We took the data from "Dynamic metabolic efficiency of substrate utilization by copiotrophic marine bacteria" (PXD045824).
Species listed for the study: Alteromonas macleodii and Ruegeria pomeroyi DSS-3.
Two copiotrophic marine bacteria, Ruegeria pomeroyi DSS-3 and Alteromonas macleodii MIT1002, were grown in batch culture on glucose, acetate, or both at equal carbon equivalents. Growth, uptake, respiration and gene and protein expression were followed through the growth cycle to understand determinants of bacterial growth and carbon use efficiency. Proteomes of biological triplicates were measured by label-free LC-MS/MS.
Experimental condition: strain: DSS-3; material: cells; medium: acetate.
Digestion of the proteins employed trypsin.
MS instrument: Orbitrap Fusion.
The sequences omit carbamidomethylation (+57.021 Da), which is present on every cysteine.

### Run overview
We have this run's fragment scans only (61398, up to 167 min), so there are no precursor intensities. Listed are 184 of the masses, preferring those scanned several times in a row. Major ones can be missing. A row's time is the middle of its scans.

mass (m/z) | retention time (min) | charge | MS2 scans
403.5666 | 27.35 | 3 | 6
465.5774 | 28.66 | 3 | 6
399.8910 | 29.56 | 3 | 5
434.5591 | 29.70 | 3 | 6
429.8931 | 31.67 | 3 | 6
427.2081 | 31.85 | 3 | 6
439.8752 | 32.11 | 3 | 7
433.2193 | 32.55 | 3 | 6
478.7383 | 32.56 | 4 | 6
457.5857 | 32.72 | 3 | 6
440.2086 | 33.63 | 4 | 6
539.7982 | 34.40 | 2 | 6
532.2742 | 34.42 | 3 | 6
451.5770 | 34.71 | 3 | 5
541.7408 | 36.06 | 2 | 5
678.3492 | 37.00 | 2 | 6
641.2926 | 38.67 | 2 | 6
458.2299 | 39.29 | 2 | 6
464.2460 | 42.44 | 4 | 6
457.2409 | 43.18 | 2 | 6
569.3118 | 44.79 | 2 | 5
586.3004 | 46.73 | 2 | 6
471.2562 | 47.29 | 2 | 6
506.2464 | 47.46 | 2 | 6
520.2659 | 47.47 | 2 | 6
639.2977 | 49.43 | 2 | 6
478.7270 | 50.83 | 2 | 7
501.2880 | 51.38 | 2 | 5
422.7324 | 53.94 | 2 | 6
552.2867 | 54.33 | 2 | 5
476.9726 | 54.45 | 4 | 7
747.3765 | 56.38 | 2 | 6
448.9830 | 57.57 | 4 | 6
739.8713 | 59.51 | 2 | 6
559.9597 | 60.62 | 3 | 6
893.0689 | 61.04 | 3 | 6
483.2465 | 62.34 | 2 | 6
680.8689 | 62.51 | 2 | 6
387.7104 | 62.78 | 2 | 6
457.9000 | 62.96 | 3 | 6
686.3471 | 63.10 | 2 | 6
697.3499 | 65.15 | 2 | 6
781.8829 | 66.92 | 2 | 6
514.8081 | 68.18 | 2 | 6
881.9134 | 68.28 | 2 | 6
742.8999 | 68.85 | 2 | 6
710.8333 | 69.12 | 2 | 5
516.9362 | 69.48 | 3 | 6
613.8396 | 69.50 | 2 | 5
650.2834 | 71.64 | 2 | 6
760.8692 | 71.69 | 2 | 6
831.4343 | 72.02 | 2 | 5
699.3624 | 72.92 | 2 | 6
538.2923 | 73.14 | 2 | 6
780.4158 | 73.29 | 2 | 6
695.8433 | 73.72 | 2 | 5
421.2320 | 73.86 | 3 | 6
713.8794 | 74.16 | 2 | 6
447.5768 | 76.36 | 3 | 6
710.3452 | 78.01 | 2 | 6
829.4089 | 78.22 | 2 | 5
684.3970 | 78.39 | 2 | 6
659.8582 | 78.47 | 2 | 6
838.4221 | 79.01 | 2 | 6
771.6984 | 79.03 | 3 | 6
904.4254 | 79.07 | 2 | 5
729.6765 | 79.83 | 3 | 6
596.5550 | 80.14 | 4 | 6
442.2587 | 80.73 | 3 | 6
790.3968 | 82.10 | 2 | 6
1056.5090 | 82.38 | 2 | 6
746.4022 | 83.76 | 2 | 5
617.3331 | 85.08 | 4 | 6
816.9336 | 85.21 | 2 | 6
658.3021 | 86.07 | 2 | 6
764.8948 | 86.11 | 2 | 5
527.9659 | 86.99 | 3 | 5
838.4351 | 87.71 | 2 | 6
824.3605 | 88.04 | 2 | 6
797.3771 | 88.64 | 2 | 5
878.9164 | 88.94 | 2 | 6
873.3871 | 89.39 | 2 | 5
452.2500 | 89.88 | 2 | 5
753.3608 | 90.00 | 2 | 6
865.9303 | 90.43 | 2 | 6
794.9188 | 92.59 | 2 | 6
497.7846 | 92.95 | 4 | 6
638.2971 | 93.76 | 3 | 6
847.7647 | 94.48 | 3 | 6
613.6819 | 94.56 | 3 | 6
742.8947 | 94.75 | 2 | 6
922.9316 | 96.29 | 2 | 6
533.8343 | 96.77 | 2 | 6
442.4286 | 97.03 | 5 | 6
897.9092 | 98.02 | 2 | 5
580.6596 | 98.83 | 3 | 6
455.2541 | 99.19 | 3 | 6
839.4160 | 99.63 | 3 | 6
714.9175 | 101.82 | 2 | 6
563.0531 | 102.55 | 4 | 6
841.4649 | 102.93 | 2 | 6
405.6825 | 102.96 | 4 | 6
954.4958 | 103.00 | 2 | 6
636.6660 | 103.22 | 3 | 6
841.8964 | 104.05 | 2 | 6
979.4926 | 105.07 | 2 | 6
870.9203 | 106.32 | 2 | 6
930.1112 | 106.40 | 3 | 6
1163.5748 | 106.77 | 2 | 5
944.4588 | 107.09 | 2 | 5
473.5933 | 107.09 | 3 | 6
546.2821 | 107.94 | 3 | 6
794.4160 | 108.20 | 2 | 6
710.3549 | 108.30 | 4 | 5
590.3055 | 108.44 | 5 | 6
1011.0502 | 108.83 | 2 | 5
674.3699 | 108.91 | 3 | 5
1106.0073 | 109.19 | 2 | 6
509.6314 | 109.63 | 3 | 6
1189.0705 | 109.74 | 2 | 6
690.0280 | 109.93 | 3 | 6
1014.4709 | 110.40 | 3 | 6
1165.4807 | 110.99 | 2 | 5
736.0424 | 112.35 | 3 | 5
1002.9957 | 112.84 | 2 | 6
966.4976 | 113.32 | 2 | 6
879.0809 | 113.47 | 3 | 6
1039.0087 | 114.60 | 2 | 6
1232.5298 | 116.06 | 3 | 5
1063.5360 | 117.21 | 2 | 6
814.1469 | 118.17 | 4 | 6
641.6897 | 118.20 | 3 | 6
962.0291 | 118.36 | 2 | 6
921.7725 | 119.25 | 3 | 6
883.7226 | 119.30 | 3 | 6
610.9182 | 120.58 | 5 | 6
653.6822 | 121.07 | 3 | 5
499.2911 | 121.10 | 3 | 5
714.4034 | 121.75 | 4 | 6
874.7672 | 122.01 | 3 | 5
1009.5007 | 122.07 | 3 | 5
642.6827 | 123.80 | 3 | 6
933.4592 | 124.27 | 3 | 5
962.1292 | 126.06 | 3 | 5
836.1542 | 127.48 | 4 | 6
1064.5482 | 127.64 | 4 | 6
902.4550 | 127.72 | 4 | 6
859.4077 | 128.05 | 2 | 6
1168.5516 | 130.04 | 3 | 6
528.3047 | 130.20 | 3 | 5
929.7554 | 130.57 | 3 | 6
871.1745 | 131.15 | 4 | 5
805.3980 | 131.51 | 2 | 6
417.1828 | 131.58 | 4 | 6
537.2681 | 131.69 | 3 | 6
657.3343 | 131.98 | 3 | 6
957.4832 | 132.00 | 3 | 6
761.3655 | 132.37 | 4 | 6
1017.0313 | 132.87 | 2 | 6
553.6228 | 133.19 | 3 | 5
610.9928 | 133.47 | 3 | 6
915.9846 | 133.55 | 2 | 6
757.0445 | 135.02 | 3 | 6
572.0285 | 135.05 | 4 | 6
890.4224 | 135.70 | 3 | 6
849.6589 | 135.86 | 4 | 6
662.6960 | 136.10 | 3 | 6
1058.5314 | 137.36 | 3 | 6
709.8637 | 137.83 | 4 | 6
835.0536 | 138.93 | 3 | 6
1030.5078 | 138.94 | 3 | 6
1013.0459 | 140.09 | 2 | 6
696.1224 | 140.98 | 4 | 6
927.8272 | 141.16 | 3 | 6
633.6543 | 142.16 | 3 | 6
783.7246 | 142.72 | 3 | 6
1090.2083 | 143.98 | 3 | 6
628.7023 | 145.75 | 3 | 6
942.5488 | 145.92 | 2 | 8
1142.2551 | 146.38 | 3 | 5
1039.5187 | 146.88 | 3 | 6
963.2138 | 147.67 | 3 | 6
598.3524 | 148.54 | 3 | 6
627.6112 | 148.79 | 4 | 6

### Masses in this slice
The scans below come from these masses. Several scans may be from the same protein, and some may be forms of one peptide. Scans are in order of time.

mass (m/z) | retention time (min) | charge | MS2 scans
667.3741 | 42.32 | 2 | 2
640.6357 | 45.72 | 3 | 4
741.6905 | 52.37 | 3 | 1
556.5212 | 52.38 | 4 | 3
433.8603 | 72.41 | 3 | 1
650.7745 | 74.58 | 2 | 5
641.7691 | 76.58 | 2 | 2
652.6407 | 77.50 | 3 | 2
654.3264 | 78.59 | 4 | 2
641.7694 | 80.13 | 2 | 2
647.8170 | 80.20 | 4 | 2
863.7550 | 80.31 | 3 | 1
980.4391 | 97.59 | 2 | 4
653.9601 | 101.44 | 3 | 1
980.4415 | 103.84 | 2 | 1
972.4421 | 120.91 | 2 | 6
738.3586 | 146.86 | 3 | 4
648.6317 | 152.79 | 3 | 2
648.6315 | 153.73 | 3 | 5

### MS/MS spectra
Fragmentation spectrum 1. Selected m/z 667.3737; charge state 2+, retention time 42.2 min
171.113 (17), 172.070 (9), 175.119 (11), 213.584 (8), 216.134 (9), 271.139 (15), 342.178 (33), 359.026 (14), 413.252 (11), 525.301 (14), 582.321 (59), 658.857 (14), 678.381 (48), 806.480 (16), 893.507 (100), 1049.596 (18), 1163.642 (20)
Peptide matches:
1. AVNGVSKTTITSR	high, 99%
Peak labels:
- 175.119: y1
- 678.381: y6
- 806.480: y7
- 893.507: y8
- 1049.596: y10
- 525.301: y10 2+
- 1163.642: y11
- 582.321: y11 2+
- 171.113: b2
- 342.178: b4
- 658.857: precursor-NH3 2+
- 172.070: int(NG)
- 216.134: int(SK)
- 271.139: int(VNG)

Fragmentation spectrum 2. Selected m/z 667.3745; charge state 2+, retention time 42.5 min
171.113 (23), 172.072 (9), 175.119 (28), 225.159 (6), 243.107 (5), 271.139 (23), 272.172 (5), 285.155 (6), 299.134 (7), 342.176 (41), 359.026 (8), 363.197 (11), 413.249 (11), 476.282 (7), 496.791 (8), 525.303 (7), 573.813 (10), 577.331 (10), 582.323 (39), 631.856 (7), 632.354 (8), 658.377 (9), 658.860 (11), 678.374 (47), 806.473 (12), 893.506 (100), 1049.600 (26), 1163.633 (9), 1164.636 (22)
Same precursor as scan 1 and at about the same time. Shared peaks include that scan's y1, y6, y7, y8, y10, y10 2+, y11 and y11 2+.
Peptide matches:
1. AVNGVSKTTITSR	high, 99%
Peak labels:
- 175.119: y1
- 363.197: y3
- 476.282: y4
- 577.331: y5
- 678.374: y6
- 806.473: y7
- 893.506: y8
- 496.791: y9 2+
- 1049.600: y10
- 525.303: y10 2+
- 1163.633: y11
- 582.323: y11 2+
- 631.856: y12 2+
- 171.113: b2
- 285.155: b3
- 342.176: b4
- 573.813: y11-NH3 2+
- 658.377: precursor-H2O 2+
- 658.860: precursor-NH3 2+
- 172.072: int(NG)
- 271.139: int(VNG)
- 632.354: y12 2+ isotope

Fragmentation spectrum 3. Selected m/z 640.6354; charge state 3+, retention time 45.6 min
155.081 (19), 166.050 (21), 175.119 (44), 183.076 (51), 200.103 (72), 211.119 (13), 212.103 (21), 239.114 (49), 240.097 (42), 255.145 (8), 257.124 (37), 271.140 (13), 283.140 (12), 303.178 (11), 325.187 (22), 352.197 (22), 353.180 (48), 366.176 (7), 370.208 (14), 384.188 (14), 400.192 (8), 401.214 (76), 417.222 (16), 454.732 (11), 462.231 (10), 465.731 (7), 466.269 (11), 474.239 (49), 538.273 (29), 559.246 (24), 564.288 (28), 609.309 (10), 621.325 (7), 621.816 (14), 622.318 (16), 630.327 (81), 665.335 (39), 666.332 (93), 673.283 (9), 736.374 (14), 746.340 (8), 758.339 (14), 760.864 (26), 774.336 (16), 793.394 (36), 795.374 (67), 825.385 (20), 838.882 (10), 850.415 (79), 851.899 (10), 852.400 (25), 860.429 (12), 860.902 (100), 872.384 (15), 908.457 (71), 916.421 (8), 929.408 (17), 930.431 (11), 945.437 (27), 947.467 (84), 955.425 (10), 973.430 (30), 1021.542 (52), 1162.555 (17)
Peptide matches:
1. AQAESRDNTPGGATFNGAR	high, 99%
Peak labels:
- 175.119: y1
- 303.178: y3
- 417.222: y4
- 564.288: y5
- 665.335: y6
- 736.374: y7
- 793.394: y8
- 850.415: y9
- 947.467: y10
- 474.239: y10 2+
- 1162.555: y12
- 760.864: y15 2+
- 825.385: y16 2+
- 860.902: y17 2+
- 200.103: b2
- 271.140: b3
- 758.339: b7
- 872.384: b8
- 973.430: b9
- 400.192: y4-NH3
- 851.899: y17-H2O 2+
- 916.421: y18-NH3 2+
- 183.076: b2-NH3
- 955.425: b9-H2O
- 945.437: a9
- 155.081: int(PG)
- 212.103: int(PGG)
- 283.140: int(PGGA)
- 384.188: int(PGGAT)
Probably co-isolated: QQILEGAHPER/2 at m/z 639.33, with b2 257.124, b3 370.208, y3 401.214, y4 538.273, y5 609.309, y6 666.332, y7 795.374, y8 908.457, y9 1021.542

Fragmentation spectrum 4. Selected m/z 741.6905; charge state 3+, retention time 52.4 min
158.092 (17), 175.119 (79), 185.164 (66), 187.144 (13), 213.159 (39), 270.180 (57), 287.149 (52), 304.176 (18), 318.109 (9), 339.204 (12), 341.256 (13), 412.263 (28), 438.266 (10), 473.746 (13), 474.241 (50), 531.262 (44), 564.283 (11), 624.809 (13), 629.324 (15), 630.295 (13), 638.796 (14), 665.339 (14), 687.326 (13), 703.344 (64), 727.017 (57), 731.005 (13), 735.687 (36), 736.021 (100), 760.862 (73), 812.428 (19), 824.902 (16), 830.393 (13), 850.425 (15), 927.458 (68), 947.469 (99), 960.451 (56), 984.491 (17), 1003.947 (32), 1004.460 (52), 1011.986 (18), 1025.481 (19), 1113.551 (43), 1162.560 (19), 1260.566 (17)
Relative to scan 3, this peptide measures about 303.17 Da heavier. Recurring here: that scan's y1, y5, y6, y9, y10, y10 2+, y12 and y15 2+.
Peptide matches:
1. FRAQAESRDNTPGGATFNGAR	fairly high, 90%
Peak labels:
- 175.119: y1
- 564.283: y5
- 665.339: y6
- 850.425: y9
- 947.469: y10
- 474.241: y10 2+
- 1162.560: y12
- 760.862: y15 2+
- 960.451: y19 2+
- 304.176: b2
- 703.344: b6
- 473.746: b8 2+
- 531.262: b9 2+
- 638.796: b11 2+
- 687.326: b12 2+
- 830.393: b16 2+
- 158.092: y1-NH3
- 1260.566: y13-NH3
- 287.149: b2-NH3
- 630.295: b11-NH3 2+
- 735.687: precursor-H2O 3+
- 736.021: precursor-NH3 3+

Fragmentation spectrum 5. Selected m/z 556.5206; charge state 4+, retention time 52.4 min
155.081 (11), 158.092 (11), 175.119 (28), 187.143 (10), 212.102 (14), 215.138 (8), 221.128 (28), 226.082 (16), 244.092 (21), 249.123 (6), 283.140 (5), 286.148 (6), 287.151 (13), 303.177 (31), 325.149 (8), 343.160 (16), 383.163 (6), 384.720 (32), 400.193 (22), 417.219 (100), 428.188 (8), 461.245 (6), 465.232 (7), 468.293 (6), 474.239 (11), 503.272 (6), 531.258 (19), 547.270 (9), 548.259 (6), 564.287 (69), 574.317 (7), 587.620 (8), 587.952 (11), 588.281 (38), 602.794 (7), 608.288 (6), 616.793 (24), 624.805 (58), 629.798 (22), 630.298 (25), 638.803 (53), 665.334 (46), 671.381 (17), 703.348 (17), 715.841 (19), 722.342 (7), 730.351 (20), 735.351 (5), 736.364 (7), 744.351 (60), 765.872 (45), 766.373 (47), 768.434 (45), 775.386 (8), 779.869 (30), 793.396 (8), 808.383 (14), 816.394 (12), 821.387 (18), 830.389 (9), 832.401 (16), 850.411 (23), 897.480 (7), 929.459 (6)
Same neutral mass as scan 4, at another charge and at about the same time. Recurring here: scan 4's b9 2+, b11 2+, b16 2+, y1, y5, y6, y9 and y10 2+.
Peptide matches:
1. FRAQAESRDNTPGGATFNGAR	high, 99%
Peak labels:
- 175.119: y1
- 303.177: y3
- 417.219: y4
- 564.287: y5
- 665.334: y6
- 736.364: y7
- 793.396: y8
- 850.411: y9
- 474.239: y10 2+
- 503.272: b4
- 703.348: b6
- 531.258: b9 2+
- 588.281: b10 2+
- 638.803: b11 2+
- 715.841: b13 2+
- 744.351: b14 2+
- 779.869: b15 2+
- 830.389: b16 2+
- 158.092: y1-NH3
- 286.148: y3-NH3
- 400.193: y4-NH3
- 775.386: y8-H2O
- 832.401: y9-H2O
- 287.151: b2-NH3
- 929.459: b8-NH3
- 465.232: b8-NH3 2+
- 629.798: b11-H2O 2+
- 735.351: b14-H2O 2+
- 821.387: b16-H2O 2+
- 155.081: int(PG)
- 212.102: int(PGG)
- 221.128: int(TF-CO)
- 249.123: int(TF)
- 283.140: int(PGGA)
- 630.298: b11-H2O 2+ isotope

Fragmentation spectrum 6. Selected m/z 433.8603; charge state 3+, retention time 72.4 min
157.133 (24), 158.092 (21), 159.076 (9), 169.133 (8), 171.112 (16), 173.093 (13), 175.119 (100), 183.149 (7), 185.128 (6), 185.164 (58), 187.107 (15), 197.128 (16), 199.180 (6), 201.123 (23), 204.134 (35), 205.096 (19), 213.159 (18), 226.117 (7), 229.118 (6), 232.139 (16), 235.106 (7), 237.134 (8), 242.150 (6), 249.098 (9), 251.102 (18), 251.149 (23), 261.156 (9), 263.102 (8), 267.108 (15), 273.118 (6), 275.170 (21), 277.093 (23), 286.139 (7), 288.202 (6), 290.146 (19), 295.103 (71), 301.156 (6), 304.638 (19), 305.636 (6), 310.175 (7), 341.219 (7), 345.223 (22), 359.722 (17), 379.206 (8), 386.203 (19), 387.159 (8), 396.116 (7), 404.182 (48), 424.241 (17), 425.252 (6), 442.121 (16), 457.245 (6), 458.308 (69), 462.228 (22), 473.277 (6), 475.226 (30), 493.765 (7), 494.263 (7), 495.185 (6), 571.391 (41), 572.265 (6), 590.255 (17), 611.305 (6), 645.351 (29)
Peptide matches:
1. FGLDYNDANDR	fairly high, 90%
Peak labels:
- 175.119: y1
- 290.146: y2
- 404.182: y3
- 475.226: y4
- 590.255: y5
- 205.096: b2
- 158.092: y1-NH3
- 273.118: y2-NH3
- 387.159: y3-NH3
- 286.139: int(GLD)

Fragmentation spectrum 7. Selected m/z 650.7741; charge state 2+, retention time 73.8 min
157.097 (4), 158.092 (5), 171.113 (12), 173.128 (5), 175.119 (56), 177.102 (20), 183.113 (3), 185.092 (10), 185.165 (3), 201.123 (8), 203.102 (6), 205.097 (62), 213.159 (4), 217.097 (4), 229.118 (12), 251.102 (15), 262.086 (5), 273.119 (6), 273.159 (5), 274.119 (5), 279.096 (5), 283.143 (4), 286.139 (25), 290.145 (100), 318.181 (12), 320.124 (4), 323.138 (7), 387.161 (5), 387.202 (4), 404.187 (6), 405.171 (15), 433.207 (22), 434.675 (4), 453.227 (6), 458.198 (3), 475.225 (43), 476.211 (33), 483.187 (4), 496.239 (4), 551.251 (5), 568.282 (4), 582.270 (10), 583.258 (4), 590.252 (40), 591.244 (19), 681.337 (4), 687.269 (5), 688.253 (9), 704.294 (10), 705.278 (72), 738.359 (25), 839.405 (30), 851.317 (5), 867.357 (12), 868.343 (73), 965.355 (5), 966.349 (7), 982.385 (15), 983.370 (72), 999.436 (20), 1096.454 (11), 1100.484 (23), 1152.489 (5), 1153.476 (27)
Against scan 6, the neutral mass is about 0.97 Da heavier. Recurring here: that scan's b2, y1, y2, y3, y4 and y5.
Peptide matches:
1. FGLDYN[Deamidated]DANDR	low, 55%
2. FGLDYNDAN[Deamidated]DR	low, 40%
Peak labels for the leading candidate:
- 175.119: y1
- 290.145: y2
- 404.187: y3
- 475.225: y4
- 590.252: y5
- 705.278: y6
- 868.343: y7
- 434.675: y7 2+
- 983.370: y8
- 1096.454: y9
- 1153.476: y10
- 205.097: b2
- 318.181: b3
- 433.207: b4
- 158.092: y1-NH3
- 273.119: y2-NH3
- 387.161: y3-NH3
- 458.198: y4-NH3
- 687.269: y6-H2O
- 688.253: y6-NH3
- 851.317: y7-NH3
- 965.355: y8-H2O
- 966.349: y8-NH3
- 483.187: y8-H2O 2+
- 177.102: a2
- 171.113: int(GL)
- 201.123: int(LD-CO)
- 229.118: int(LD)
- 251.102: int(DY-CO)
- 279.096: int(DY)
- 286.139: int(GLD)

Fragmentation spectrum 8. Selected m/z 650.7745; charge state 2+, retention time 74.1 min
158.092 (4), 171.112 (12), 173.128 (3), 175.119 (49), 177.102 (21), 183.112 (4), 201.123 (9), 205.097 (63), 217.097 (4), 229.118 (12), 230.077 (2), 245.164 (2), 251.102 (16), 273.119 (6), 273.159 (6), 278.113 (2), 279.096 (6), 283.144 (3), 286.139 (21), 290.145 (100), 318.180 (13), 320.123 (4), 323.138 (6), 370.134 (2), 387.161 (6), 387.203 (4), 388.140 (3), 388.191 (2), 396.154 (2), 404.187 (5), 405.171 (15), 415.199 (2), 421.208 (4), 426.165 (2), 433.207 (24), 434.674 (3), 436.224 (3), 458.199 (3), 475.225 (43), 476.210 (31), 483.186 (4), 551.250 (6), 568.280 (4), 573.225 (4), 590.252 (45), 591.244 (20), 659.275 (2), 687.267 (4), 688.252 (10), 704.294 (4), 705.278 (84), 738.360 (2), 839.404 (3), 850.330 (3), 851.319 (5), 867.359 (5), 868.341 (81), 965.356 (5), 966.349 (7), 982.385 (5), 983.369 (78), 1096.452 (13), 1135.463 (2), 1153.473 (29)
Against scan 6, the neutral mass is about 0.98 Da heavier. Shared peaks include that scan's b2, y1, y2, y3, y4 and y5.
Peptide matches:
1. FGLDYN[Deamidated]DANDR	low, 55%
2. FGLDYNDAN[Deamidated]DR	low, 40%
Peak labels for the leading candidate:
- 175.119: y1
- 290.145: y2
- 404.187: y3
- 475.225: y4
- 590.252: y5
- 705.278: y6
- 868.341: y7
- 434.674: y7 2+
- 983.369: y8
- 1096.452: y9
- 1153.473: y10
- 205.097: b2
- 318.180: b3
- 433.207: b4
- 158.092: y1-NH3
- 273.119: y2-NH3
- 387.161: y3-NH3
- 458.199: y4-NH3
- 573.225: y5-NH3
- 687.267: y6-H2O
- 688.252: y6-NH3
- 850.330: y7-H2O
- 851.319: y7-NH3
- 426.165: y7-NH3 2+
- 965.356: y8-H2O
- 966.349: y8-NH3
- 483.186: y8-H2O 2+
- 1135.463: y10-H2O
- 415.199: b4-H2O
- 177.102: a2
- 171.112: int(GL)
- 201.123: int(LD-CO)
- 229.118: int(LD)
- 230.077: int(ND)
- 251.102: int(DY-CO)
- 279.096: int(DY)
- 286.139: int(GLD)

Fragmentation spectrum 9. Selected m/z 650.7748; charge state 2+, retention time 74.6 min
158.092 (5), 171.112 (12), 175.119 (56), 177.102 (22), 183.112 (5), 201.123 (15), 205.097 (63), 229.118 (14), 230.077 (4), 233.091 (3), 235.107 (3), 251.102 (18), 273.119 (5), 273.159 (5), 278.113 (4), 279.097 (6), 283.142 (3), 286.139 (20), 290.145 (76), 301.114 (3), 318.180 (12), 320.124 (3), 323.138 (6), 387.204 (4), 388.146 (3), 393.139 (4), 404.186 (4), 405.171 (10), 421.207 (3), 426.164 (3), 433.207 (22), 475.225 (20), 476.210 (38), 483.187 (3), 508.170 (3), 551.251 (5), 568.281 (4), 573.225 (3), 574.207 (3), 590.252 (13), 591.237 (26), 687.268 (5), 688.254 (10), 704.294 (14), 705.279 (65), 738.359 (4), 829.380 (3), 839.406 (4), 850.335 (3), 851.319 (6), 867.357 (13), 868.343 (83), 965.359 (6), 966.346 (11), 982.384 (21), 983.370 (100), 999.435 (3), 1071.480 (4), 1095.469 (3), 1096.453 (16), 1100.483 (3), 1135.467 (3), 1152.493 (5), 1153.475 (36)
Compared with scan 6, this peptide measures about 0.98 Da heavier. The peaks in common include that scan's b2, y1 and y2. Moved by the same mass: that scan's y4 to 476.210, y5 to 591.237.
Peptide matches:
1. FGLDYNDAN[Deamidated]DR	high, 99%
Peak labels:
- 175.119: y1
- 290.145: y2
- 405.171: y3
- 476.210: y4
- 591.237: y5
- 705.279: y6
- 868.343: y7
- 983.370: y8
- 1096.453: y9
- 1153.475: y10
- 205.097: b2
- 318.180: b3
- 433.207: b4
- 158.092: y1-NH3
- 273.119: y2-NH3
- 388.146: y3-NH3
- 573.225: y5-H2O
- 574.207: y5-NH3
- 687.268: y6-H2O
- 688.254: y6-NH3
- 850.335: y7-H2O
- 851.319: y7-NH3
- 426.164: y7-NH3 2+
- 965.359: y8-H2O
- 966.346: y8-NH3
- 483.187: y8-H2O 2+
- 1135.467: y10-H2O
- 177.102: a2
- 171.112: int(GL)
- 201.123: int(LD-CO)
- 229.118: int(LD)
- 230.077: int(ND)
- 251.102: int(DY-CO)
- 278.113: int(YN)
- 279.097: int(DY)
- 286.139: int(GLD)
- 301.114: int(NDA)
- 393.139: int(DYN)
- 508.170: int(DYND)

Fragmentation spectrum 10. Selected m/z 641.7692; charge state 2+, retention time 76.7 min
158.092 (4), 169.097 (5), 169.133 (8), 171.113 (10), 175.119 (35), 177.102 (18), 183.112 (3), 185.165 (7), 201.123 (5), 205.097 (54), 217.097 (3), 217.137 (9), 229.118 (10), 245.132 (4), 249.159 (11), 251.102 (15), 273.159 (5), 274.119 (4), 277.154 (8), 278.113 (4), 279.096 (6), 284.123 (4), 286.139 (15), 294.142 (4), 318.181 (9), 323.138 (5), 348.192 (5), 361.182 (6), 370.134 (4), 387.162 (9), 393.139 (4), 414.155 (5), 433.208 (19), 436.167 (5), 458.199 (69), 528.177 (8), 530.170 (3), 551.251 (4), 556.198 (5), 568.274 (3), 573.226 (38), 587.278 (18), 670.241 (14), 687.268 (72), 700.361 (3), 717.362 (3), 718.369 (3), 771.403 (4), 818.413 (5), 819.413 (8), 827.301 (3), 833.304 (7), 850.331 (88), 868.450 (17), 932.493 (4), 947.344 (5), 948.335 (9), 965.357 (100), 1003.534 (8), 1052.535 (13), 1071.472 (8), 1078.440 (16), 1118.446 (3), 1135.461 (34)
Relative to scan 6, this peptide measures about 17.04 Da lighter. Shared peaks include that scan's b2 and y1. Shifted by that mass: that scan's y4 to 458.199, y5 to 573.226.
Peptide matches:
1. FGLDYNDAN[Ammonia-loss]DR	medium, 75%
Peak labels:
- 175.119: y1
- 387.162: y3
- 458.199: y4
- 573.226: y5
- 687.268: y6
- 850.331: y7
- 965.357: y8
- 1078.440: y9
- 1135.461: y10
- 205.097: b2
- 318.181: b3
- 433.208: b4
- 158.092: y1-NH3
- 370.134: y3-NH3
- 556.198: y5-NH3
- 278.113: y5-H2O 2+
- 670.241: y6-NH3
- 833.304: y7-NH3
- 947.344: y8-H2O
- 948.335: y8-NH3
- 1118.446: y10-NH3
- 177.102: a2
- 171.113: int(GL)
- 201.123: int(LD-CO)
- 229.118: int(LD)
- 251.102: int(DY-CO)
- 279.096: int(DY)
- 286.139: int(GLD)
- 393.139: int(DYN)

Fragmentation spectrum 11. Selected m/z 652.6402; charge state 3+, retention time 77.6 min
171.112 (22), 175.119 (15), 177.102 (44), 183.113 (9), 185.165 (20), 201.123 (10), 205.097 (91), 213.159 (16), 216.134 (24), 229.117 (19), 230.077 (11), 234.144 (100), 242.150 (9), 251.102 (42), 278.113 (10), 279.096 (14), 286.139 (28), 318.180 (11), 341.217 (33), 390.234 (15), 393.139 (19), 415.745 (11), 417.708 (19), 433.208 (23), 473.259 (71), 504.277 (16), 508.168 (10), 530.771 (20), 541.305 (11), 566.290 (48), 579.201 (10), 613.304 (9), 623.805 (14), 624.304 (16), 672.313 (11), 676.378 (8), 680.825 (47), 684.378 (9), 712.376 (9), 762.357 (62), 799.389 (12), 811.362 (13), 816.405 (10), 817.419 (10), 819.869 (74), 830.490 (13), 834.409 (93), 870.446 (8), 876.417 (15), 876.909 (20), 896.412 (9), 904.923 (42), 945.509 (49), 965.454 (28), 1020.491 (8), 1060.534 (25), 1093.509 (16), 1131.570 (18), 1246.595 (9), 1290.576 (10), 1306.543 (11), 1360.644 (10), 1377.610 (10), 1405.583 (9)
Compared with scan 9, this peptide measures about 655.36 Da heavier. Recurring here: scan 9's b2, b3 and b4. Moved by the same mass: that scan's y1 to 830.490 (y8 here), y2 to 945.509 (y9 here), y3 to 1060.534 (y10 here), y4 to 1131.570 (y11 here), y5 to 1246.595 (y12 here).
Peptide matches:
1. FGLDYNDAN[Deamidated]DRAVNGVSK	high, 99%
Peak labels:
- 234.144: y2
- 390.234: y4
- 504.277: y5
- 830.490: y8
- 415.745: y8 2+
- 945.509: y9
- 473.259: y9 2+
- 1060.534: y10
- 530.771: y10 2+
- 1131.570: y11
- 566.290: y11 2+
- 1246.595: y12
- 623.805: y12 2+
- 1360.644: y13
- 680.825: y13 2+
- 762.357: y14 2+
- 819.869: y15 2+
- 876.417: y16 2+
- 904.923: y17 2+
- 205.097: b2
- 318.180: b3
- 433.208: b4
- 216.134: y2-H2O
- 672.313: y13-NH3 2+
- 811.362: y15-NH3 2+
- 177.102: a2
- 171.112: int(GL)
- 201.123: int(LD-CO)
- 229.117: int(LD)
- 230.077: int(ND)
- 251.102: int(DY-CO)
- 278.113: int(YN)
- 279.096: int(DY)
- 286.139: int(GLD)
- 393.139: int(DYN)
- 508.168: int(DYND)
- 624.304: y12 2+ isotope

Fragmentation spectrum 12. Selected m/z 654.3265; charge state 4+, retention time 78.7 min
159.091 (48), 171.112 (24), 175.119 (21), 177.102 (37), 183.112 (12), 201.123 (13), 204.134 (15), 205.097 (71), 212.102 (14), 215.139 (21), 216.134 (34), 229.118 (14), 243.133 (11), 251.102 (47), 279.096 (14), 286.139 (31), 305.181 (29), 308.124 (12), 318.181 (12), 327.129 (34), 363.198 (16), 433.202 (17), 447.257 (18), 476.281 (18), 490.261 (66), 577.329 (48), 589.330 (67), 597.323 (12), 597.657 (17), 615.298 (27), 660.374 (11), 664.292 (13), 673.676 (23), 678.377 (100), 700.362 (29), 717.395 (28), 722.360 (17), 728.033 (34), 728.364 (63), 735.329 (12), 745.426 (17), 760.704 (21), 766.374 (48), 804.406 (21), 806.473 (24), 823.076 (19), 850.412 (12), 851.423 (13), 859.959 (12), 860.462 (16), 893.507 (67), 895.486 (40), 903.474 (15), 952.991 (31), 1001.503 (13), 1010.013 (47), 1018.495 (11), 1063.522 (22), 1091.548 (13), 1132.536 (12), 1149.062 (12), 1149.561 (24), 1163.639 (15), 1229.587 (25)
Relative to scan 2, the neutral mass is about 1280.54 Da heavier. The peaks in common include that scan's y1, y3, y4, y5, y6, y7, y8 and y11.
Peptide matches:
1. FGLDYNDANDRAVNGVSKTTITSR	high, 99%
Peak labels:
- 175.119: y1
- 363.198: y3
- 476.281: y4
- 577.329: y5
- 678.377: y6
- 806.473: y7
- 893.507: y8
- 447.257: y8 2+
- 1163.639: y11
- 745.426: y14 2+
- 859.959: y16 2+
- 895.486: y17 2+
- 597.323: y17 3+
- 952.991: y18 2+
- 1010.013: y19 2+
- 673.676: y19 3+
- 1091.548: y20 2+
- 728.033: y20 3+
- 1149.062: y21 2+
- 766.374: y21 3+
- 823.076: y23 3+
- 205.097: b2
- 318.181: b3
- 1001.503: y19-NH3 2+
- 177.102: a2
- 171.112: int(GL)
- 201.123: int(LD-CO)
- 215.139: int(TI)
- 216.134: int(SK)
- 229.118: int(LD)
- 251.102: int(DY-CO)
- 279.096: int(DY)
- 286.139: int(GLD)
- 597.657: y17 3+ isotope
- 728.364: y20 3+ isotope
- 860.462: y16 2+ isotope
- 1149.561: y21 2+ isotope
Probably co-isolated: AAVDSGYAPNDWQVGQTGK/3 at m/z 655.31, with y2 204.134, y3 305.181, y5 490.261, y6 589.330, b7 664.292, b8 735.329, y8 903.474, y9 1018.495, y10 1132.536, y11 1229.587

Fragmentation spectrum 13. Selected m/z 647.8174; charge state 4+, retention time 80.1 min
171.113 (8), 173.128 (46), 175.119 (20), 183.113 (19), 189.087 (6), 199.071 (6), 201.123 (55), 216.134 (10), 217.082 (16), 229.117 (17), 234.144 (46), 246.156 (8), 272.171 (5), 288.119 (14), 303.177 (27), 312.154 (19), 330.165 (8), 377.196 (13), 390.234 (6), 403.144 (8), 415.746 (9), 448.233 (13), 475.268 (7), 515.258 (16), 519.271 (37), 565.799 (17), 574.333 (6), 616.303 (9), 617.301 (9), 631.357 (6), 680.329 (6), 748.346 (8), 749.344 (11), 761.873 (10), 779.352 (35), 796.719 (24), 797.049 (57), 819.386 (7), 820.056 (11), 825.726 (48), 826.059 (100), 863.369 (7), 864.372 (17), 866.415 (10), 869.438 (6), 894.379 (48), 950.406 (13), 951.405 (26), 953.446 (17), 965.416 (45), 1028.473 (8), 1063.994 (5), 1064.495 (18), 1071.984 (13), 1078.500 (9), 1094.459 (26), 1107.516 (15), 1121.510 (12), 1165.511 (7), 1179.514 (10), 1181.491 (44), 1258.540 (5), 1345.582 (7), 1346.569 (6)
Peptide matches:
1. ISGYGRFGLDYNDANDRAVNGVSK	low, 45%
2. LSGYGRFGLDYNDANDRAVNGVSK	low, 45%
Peak labels for the leading candidate:
- 234.144: y2
- 390.234: y4
- 415.746: y8 2+
- 565.799: y11 2+
- 680.329: y13 2+
- 761.873: y14 2+
- 819.386: y15 2+
- 796.719: y22 3+
- 825.726: y23 3+
- 201.123: b2
- 216.134: y2-H2O
- 183.113: b2-H2O
- 617.301: b6-NH3
- 173.128: a2
- 797.049: y22 3+ isotope
- 826.059: y23 3+ isotope
Probably co-isolated: ISEADMEAAMAR/2 at m/z 647.79, with y1 175.119, y2 246.156, b3 330.165, y3 377.196, y4 448.233, y5 519.271, y7 779.352, y8 894.379, y9 965.416, y10 1094.459, y11 1181.491

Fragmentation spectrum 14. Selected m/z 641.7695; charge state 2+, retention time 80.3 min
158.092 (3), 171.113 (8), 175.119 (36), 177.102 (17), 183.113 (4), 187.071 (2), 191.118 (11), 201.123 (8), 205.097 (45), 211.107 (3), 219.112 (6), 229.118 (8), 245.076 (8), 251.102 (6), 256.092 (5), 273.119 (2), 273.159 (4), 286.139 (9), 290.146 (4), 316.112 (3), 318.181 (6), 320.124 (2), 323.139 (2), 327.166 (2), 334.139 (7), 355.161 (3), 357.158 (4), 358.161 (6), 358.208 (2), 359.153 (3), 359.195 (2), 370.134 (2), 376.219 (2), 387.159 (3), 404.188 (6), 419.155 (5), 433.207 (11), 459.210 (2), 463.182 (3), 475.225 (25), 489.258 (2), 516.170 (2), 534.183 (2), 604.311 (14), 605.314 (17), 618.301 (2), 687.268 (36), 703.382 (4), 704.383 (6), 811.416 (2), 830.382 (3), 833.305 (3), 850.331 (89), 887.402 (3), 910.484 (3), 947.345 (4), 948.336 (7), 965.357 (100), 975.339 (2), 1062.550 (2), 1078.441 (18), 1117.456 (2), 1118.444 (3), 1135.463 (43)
Against scan 6, the neutral mass is about 17.03 Da lighter. The peaks in common include scan 6's b2, y1, y2, y3 and y4.
Peptide matches:
1. FGLDYN[Ammonia-loss]DANDR	medium, 75%
Peak labels:
- 175.119: y1
- 290.146: y2
- 404.188: y3
- 475.225: y4
- 687.268: y6
- 850.331: y7
- 965.357: y8
- 1078.441: y9
- 1135.463: y10
- 205.097: b2
- 318.181: b3
- 433.207: b4
- 158.092: y1-NH3
- 273.119: y2-NH3
- 387.159: y3-NH3
- 833.305: y7-NH3
- 947.345: y8-H2O
- 948.336: y8-NH3
- 1117.456: y10-H2O
- 1118.444: y10-NH3
- 177.102: a2
- 171.113: int(GL)
- 187.071: int(DA)
- 201.123: int(LD-CO)
- 229.118: int(LD)
- 286.139: int(GLD)

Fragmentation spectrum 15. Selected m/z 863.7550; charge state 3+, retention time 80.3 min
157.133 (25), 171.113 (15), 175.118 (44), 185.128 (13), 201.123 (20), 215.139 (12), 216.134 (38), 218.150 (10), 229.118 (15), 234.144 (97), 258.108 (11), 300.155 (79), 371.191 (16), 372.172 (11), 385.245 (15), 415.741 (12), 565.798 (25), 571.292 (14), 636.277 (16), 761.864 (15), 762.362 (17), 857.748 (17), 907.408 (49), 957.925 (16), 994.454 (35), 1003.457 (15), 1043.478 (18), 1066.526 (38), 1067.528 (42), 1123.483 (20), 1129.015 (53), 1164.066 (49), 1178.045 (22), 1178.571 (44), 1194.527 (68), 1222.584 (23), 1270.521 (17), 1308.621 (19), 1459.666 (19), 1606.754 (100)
Peptide matches:
1. ISGYGRFGLDYNDANDRAVNGVSK picked at isotope +1	low, 45%
2. LSGYGRFGLDYNDANDRAVNGVSK picked at isotope +1	low, 45%
Peak labels for the leading candidate:
- 234.144: y2
- 415.741: y8 2+
- 565.798: y11 2+
- 761.864: y14 2+
- 201.123: b2
- 1066.526: b10
- 957.925: b17 2+
- 1178.045: b22 2+
- 216.134: y2-H2O
- 857.748: precursor-NH3 3+
- 762.362: y14 2+ isotope
- 1067.528: b10 isotope

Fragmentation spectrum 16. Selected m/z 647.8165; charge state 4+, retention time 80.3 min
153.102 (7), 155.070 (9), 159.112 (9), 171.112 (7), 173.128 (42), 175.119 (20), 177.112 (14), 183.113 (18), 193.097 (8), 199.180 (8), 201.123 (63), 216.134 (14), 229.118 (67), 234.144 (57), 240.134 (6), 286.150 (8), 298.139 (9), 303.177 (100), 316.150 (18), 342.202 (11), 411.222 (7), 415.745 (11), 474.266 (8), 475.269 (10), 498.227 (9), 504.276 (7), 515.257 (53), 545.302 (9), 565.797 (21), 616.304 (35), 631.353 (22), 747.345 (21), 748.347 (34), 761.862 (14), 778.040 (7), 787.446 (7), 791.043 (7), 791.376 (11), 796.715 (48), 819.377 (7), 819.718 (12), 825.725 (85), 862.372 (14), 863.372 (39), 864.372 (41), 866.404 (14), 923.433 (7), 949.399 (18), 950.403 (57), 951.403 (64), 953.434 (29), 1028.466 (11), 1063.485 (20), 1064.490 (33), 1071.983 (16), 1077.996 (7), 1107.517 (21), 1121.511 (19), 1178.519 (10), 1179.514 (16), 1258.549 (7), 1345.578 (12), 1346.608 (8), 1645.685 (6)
Peptide matches:
1. ISGYGRFGLDYNDANDRAVNGVSK	low, 45%
2. LSGYGRFGLDYNDANDRAVNGVSK	low, 45%
Peak labels for the leading candidate:
- 234.144: y2
- 504.276: y5
- 415.745: y8 2+
- 565.797: y11 2+
- 761.862: y14 2+
- 819.377: y15 2+
- 796.715: y22 3+
- 825.725: y23 3+
- 201.123: b2
- 216.134: y2-H2O
- 183.113: b2-H2O
- 240.134: b3-H2O
- 173.128: a2

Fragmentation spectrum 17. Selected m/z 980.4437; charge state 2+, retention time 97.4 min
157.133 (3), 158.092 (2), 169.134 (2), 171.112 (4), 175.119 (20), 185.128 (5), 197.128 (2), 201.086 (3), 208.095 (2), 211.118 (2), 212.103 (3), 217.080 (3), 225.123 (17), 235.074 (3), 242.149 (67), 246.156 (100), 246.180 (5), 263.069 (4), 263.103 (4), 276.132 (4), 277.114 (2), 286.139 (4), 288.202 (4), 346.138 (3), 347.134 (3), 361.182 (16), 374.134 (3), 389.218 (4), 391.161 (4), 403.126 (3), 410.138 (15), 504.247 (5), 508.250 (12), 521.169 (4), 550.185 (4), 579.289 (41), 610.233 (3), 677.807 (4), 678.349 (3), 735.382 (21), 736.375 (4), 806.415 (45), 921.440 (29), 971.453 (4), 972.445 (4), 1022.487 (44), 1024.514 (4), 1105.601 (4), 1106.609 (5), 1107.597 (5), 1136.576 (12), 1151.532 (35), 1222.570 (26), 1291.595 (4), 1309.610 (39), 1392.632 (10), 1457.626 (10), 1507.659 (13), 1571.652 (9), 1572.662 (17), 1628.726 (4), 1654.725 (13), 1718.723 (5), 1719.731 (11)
Peptide matches:
1. LQFDM[Oxidation]SAETDAGVAFDAR	high, 99%
Peak labels:
- 175.119: y1
- 246.156: y2
- 361.182: y3
- 508.250: y4
- 579.289: y5
- 678.349: y6
- 735.382: y7
- 806.415: y8
- 921.440: y9
- 1022.487: y10
- 1151.532: y11
- 1222.570: y12
- 1309.610: y13
- 1571.652: y15
- 1718.723: y16
- 242.149: b2
- 389.218: b3
- 504.247: b4
- 158.092: y1-NH3
- 1291.595: y13-H2O
- 1392.632: y14-CH4SO
- 1507.659: y15-CH4SO
- 1654.725: y16-CH4SO
- 225.123: b2-NH3
- 171.112: int(VA)
- 201.086: int(AE)
- 217.080: int(TD)
- 235.074: int(M[Oxidation]S)
- 263.069: int(DM[Oxidation])
- 263.103: int(FD)
- 276.132: int(QF)
- 391.161: int(QFD)
- 410.138: int(FDM[Oxidation])
- 1572.662: y15 isotope

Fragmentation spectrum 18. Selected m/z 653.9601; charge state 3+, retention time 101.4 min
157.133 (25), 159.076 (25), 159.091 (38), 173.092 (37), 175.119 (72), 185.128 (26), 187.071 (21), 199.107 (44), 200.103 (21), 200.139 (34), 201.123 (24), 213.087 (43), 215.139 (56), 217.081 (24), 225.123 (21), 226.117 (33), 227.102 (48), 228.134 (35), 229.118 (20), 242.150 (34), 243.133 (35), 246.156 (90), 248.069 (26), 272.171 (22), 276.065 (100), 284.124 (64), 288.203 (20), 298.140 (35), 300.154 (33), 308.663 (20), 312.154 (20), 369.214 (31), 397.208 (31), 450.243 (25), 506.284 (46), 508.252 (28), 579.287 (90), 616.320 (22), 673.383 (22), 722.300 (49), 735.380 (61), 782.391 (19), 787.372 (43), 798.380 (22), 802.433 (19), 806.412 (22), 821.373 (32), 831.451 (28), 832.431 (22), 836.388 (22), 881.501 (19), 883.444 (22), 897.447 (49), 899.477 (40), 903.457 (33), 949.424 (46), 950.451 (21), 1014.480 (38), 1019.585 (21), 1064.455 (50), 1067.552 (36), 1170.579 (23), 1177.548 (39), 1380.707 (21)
Same neutral mass as scan 17, in a different charge state, but 4 min later. Shared peaks include that scan's b2, y1, y2, y4, y5, y7 and y8.
Peptide matches:
1. LQFDM[Oxidation]SAETDAGVAFDAR	fairly high, 90%
Peak labels:
- 175.119: y1
- 246.156: y2
- 508.252: y4
- 579.287: y5
- 735.380: y7
- 806.412: y8
- 242.150: b2
- 225.123: b2-NH3

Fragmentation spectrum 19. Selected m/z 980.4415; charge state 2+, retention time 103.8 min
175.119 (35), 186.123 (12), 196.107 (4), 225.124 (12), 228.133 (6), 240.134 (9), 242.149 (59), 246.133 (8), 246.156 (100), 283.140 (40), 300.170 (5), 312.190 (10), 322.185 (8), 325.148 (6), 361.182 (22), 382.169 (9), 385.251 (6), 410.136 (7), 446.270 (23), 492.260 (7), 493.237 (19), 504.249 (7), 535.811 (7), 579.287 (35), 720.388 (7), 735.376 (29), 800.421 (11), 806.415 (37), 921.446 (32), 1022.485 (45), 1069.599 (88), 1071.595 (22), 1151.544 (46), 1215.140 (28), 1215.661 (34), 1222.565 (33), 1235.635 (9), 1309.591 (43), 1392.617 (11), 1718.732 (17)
Same precursor as scan 17, but 6 min later. The peaks in common include that scan's y5, y7, y8, y9, y10, y12, y13 and y16.
Peptide matches:
1. LQFDM[Oxidation]SAETDAGVAFDAR	high, 99%
Peak labels:
- 175.119: y1
- 246.156: y2
- 361.182: y3
- 579.287: y5
- 735.376: y7
- 806.415: y8
- 921.446: y9
- 1022.485: y10
- 1222.565: y12
- 1309.591: y13
- 1718.732: y16
- 242.149: b2
- 504.249: b4
- 225.124: b2-NH3
- 228.133: int(AGV)
- 410.136: int(FDM[Oxidation])

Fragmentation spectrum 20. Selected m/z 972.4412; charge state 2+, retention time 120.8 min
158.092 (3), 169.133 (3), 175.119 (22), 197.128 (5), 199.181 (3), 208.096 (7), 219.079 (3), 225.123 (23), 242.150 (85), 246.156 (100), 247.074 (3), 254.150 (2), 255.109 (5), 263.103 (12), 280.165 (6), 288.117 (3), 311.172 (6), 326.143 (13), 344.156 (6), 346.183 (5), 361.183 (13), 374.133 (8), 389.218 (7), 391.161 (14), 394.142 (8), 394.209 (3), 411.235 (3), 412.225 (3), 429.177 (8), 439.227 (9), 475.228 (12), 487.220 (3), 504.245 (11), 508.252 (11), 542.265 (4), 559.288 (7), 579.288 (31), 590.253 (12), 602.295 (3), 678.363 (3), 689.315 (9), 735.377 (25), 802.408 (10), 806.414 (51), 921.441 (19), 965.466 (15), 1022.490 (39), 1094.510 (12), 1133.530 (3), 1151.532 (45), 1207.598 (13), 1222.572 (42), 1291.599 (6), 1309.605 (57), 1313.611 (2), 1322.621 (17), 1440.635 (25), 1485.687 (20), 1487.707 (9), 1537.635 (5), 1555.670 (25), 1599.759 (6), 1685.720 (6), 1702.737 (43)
Compared with scan 18, the neutral mass is about 15.99 Da lighter. The peaks in common include scan 18's b2, y1, y2, y4, y5, y7 and y8.
Peptide matches:
1. LQFDMSAETDAGVAFDAR	high, 99%
Peak labels:
- 175.119: y1
- 246.156: y2
- 361.183: y3
- 508.252: y4
- 579.288: y5
- 678.363: y6
- 735.377: y7
- 806.414: y8
- 921.441: y9
- 1022.490: y10
- 1151.532: y11
- 1222.572: y12
- 1309.605: y13
- 1440.635: y14
- 1555.670: y15
- 1702.737: y16
- 242.150: b2
- 389.218: b3
- 504.245: b4
- 158.092: y1-NH3
- 344.156: y3-NH3
- 1133.530: y11-H2O
- 1291.599: y13-H2O
- 1685.720: y16-NH3
- 225.123: b2-NH3
- 487.220: b4-NH3
- 219.079: int(MS)
- 247.074: int(DM)
- 263.103: int(FD)
- 288.117: int(SAE)
- 391.161: int(QFD)
- 394.142: int(FDM)

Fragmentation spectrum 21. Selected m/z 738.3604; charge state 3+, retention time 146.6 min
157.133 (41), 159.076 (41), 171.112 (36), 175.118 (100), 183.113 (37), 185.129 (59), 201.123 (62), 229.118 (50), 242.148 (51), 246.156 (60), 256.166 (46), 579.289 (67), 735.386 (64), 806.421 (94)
Against scan 20, the neutral mass is about 269.19 Da heavier. Shared peaks include that scan's y1, y2, y5, y7 and y8.
Peptide matches:
1. LRLQFDMSAETDAGVAFDAR	fairly high, 90%
Peak labels:
- 175.118: y1
- 246.156: y2
- 579.289: y5
- 735.386: y7
- 806.421: y8
- 256.166: b4 2+
- 159.076: int(SA)
- 171.112: int(VA)
- 242.148: int(LQ)

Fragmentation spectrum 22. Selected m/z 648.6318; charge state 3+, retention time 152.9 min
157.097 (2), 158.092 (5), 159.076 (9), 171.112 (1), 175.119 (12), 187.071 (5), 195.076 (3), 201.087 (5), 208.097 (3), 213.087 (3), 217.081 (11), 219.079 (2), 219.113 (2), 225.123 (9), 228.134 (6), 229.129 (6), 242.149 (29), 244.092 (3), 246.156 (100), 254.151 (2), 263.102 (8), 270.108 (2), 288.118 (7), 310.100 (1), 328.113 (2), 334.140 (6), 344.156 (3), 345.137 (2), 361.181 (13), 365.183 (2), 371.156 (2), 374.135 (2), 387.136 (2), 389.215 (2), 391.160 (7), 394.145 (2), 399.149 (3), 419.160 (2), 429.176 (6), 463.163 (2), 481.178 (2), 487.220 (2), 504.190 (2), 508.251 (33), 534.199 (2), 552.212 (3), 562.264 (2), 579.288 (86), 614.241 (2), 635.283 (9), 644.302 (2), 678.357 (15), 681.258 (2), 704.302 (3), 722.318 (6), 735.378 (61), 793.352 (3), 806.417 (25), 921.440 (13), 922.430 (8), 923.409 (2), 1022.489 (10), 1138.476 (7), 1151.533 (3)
Same neutral mass as scan 20, in a different charge state, but 32 min later. Shared peaks include that scan's y4, y5, y6, y7, y8, y9, y10 and y11.
Peptide matches:
1. LQFDMSAETDAGVAFDAR	high, 99%
Peak labels:
- 175.119: y1
- 246.156: y2
- 361.181: y3
- 508.251: y4
- 579.288: y5
- 678.357: y6
- 735.378: y7
- 806.417: y8
- 921.440: y9
- 1022.489: y10
- 1151.533: y11
- 242.149: b2
- 389.215: b3
- 635.283: b5
- 722.318: b6
- 793.352: b7
- 1138.476: b10
- 158.092: y1-NH3
- 229.129: y2-NH3
- 344.156: y3-NH3
- 562.264: y5-NH3
- 225.123: b2-NH3
- 487.220: b4-NH3
- 704.302: b6-H2O
- 157.097: int(GV)
- 159.076: int(SA)
- 171.112: int(VA)
- 187.071: int(DA)
- 201.087: int(AE)
- 217.081: int(TD)
- 219.079: int(MS)
- 219.113: int(AF)
- 228.134: int(AGV)
- 244.092: int(DAG)
- 263.102: int(FD)
- 270.108: int(SAE-H2O)
- 288.118: int(SAE)
- 334.140: int(AFD)
- 345.137: int(TDAG)
- 391.160: int(QFD)
- 394.145: int(FDM)
- 419.160: int(MSAE)
- 481.178: int(FDMS)

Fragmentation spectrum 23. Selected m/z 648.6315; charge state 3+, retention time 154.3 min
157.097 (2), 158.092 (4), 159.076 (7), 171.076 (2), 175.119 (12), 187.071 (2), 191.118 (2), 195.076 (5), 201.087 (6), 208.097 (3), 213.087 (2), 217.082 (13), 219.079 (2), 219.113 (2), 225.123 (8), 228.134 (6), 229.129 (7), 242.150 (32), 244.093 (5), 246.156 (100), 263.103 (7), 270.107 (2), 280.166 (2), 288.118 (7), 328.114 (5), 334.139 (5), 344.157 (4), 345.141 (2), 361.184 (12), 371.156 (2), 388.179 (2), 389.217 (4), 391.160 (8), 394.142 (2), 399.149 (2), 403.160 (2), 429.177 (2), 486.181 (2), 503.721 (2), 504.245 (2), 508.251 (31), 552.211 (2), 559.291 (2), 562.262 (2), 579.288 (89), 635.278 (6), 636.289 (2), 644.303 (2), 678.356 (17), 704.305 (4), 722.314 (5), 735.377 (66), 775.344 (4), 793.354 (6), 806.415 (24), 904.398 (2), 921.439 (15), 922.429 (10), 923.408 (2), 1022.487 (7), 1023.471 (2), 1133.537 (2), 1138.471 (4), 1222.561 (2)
The same precursor as scan 22. Shared peaks include that scan's y3, y4, y5, y6, y7, y8, y9 and y10.
Peptide matches:
1. LQFDMSAETDAGVAFDAR	high, 99%
Peak labels:
- 175.119: y1
- 246.156: y2
- 361.184: y3
- 508.251: y4
- 579.288: y5
- 678.356: y6
- 735.377: y7
- 806.415: y8
- 921.439: y9
- 1022.487: y10
- 1222.561: y12
- 242.150: b2
- 389.217: b3
- 504.245: b4
- 722.314: b6
- 793.354: b7
- 1138.471: b10
- 158.092: y1-NH3
- 229.129: y2-NH3
- 344.157: y3-NH3
- 562.262: y5-NH3
- 225.123: b2-NH3
- 704.305: b6-H2O
- 775.344: b7-H2O
- 157.097: int(GV)
- 159.076: int(SA)
- 187.071: int(DA)
- 191.118: int(AF-CO)
- 201.087: int(AE)
- 217.082: int(TD)
- 219.079: int(MS)
- 219.113: int(AF)
- 228.134: int(AGV)
- 244.093: int(DAG)
- 263.103: int(FD)
- 270.107: int(SAE-H2O)
- 288.118: int(SAE)
- 334.139: int(AFD)
- 345.141: int(TDAG)
- 391.160: int(QFD)
- 394.142: int(FDM)

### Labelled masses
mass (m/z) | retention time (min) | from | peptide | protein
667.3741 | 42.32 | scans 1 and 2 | AVNGVSKTTITSR | Outer membrane porin (Q5LMY2)
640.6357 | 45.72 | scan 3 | AQAESRDNTPGGATFNGAR | Outer membrane porin (Q5LMY2)
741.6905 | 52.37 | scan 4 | FRAQAESRDNTPGGATFNGAR | Outer membrane porin (Q5LMY2)
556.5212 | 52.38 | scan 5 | FRAQAESRDNTPGGATFNGAR | Outer membrane porin (Q5LMY2)
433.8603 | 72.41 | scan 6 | FGLDYNDANDR | Outer membrane porin (Q5LMY2)
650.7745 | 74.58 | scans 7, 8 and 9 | FGLDYNDAN[Deamidated]DR | Outer membrane porin (Q5LMY2)
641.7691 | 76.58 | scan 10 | FGLDYNDAN[Ammonia-loss]DR (uncertain) | Outer membrane porin (Q5LMY2), if the peptide is right
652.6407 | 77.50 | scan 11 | FGLDYNDAN[Deamidated]DRAVNGVSK | Outer membrane porin (Q5LMY2)
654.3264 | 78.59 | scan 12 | FGLDYNDANDRAVNGVSKTTITSR | Outer membrane porin (Q5LMY2)
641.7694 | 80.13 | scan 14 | FGLDYN[Ammonia-loss]DANDR (uncertain) | Outer membrane porin (Q5LMY2), if the peptide is right
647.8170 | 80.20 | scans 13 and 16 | ISGYGRFGLDYNDANDRAVNGVSK (I or L uncertain) | Outer membrane porin (Q5LMY2)
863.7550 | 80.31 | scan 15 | ISGYGRFGLDYNDANDRAVNGVSK picked at isotope +1 (I or L uncertain) | Outer membrane porin (Q5LMY2)
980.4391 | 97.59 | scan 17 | LQFDM[Oxidation]SAETDAGVAFDAR | Outer membrane porin (Q5LMY2)
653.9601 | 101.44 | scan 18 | LQFDM[Oxidation]SAETDAGVAFDAR | Outer membrane porin (Q5LMY2)
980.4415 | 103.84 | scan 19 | LQFDM[Oxidation]SAETDAGVAFDAR | Outer membrane porin (Q5LMY2)
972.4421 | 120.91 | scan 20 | LQFDMSAETDAGVAFDAR | Outer membrane porin (Q5LMY2)
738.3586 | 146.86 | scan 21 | LRLQFDMSAETDAGVAFDAR | Outer membrane porin (Q5LMY2)
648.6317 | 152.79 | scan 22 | LQFDMSAETDAGVAFDAR | Outer membrane porin (Q5LMY2)
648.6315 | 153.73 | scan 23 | LQFDMSAETDAGVAFDAR | Outer membrane porin (Q5LMY2)

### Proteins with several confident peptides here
- Scans 1, 2, 3, 4, 5, 6, 7, 8, 9, 11, 12, 13, 15, 16, 17, 18, 19, 20, 21, 22 and 23: 9 peptides of Outer membrane porin (SPO3430, Q5LMY2). These scans cover residues 31-101 of its 337 residues. Scans 10 and 14 may belong here too.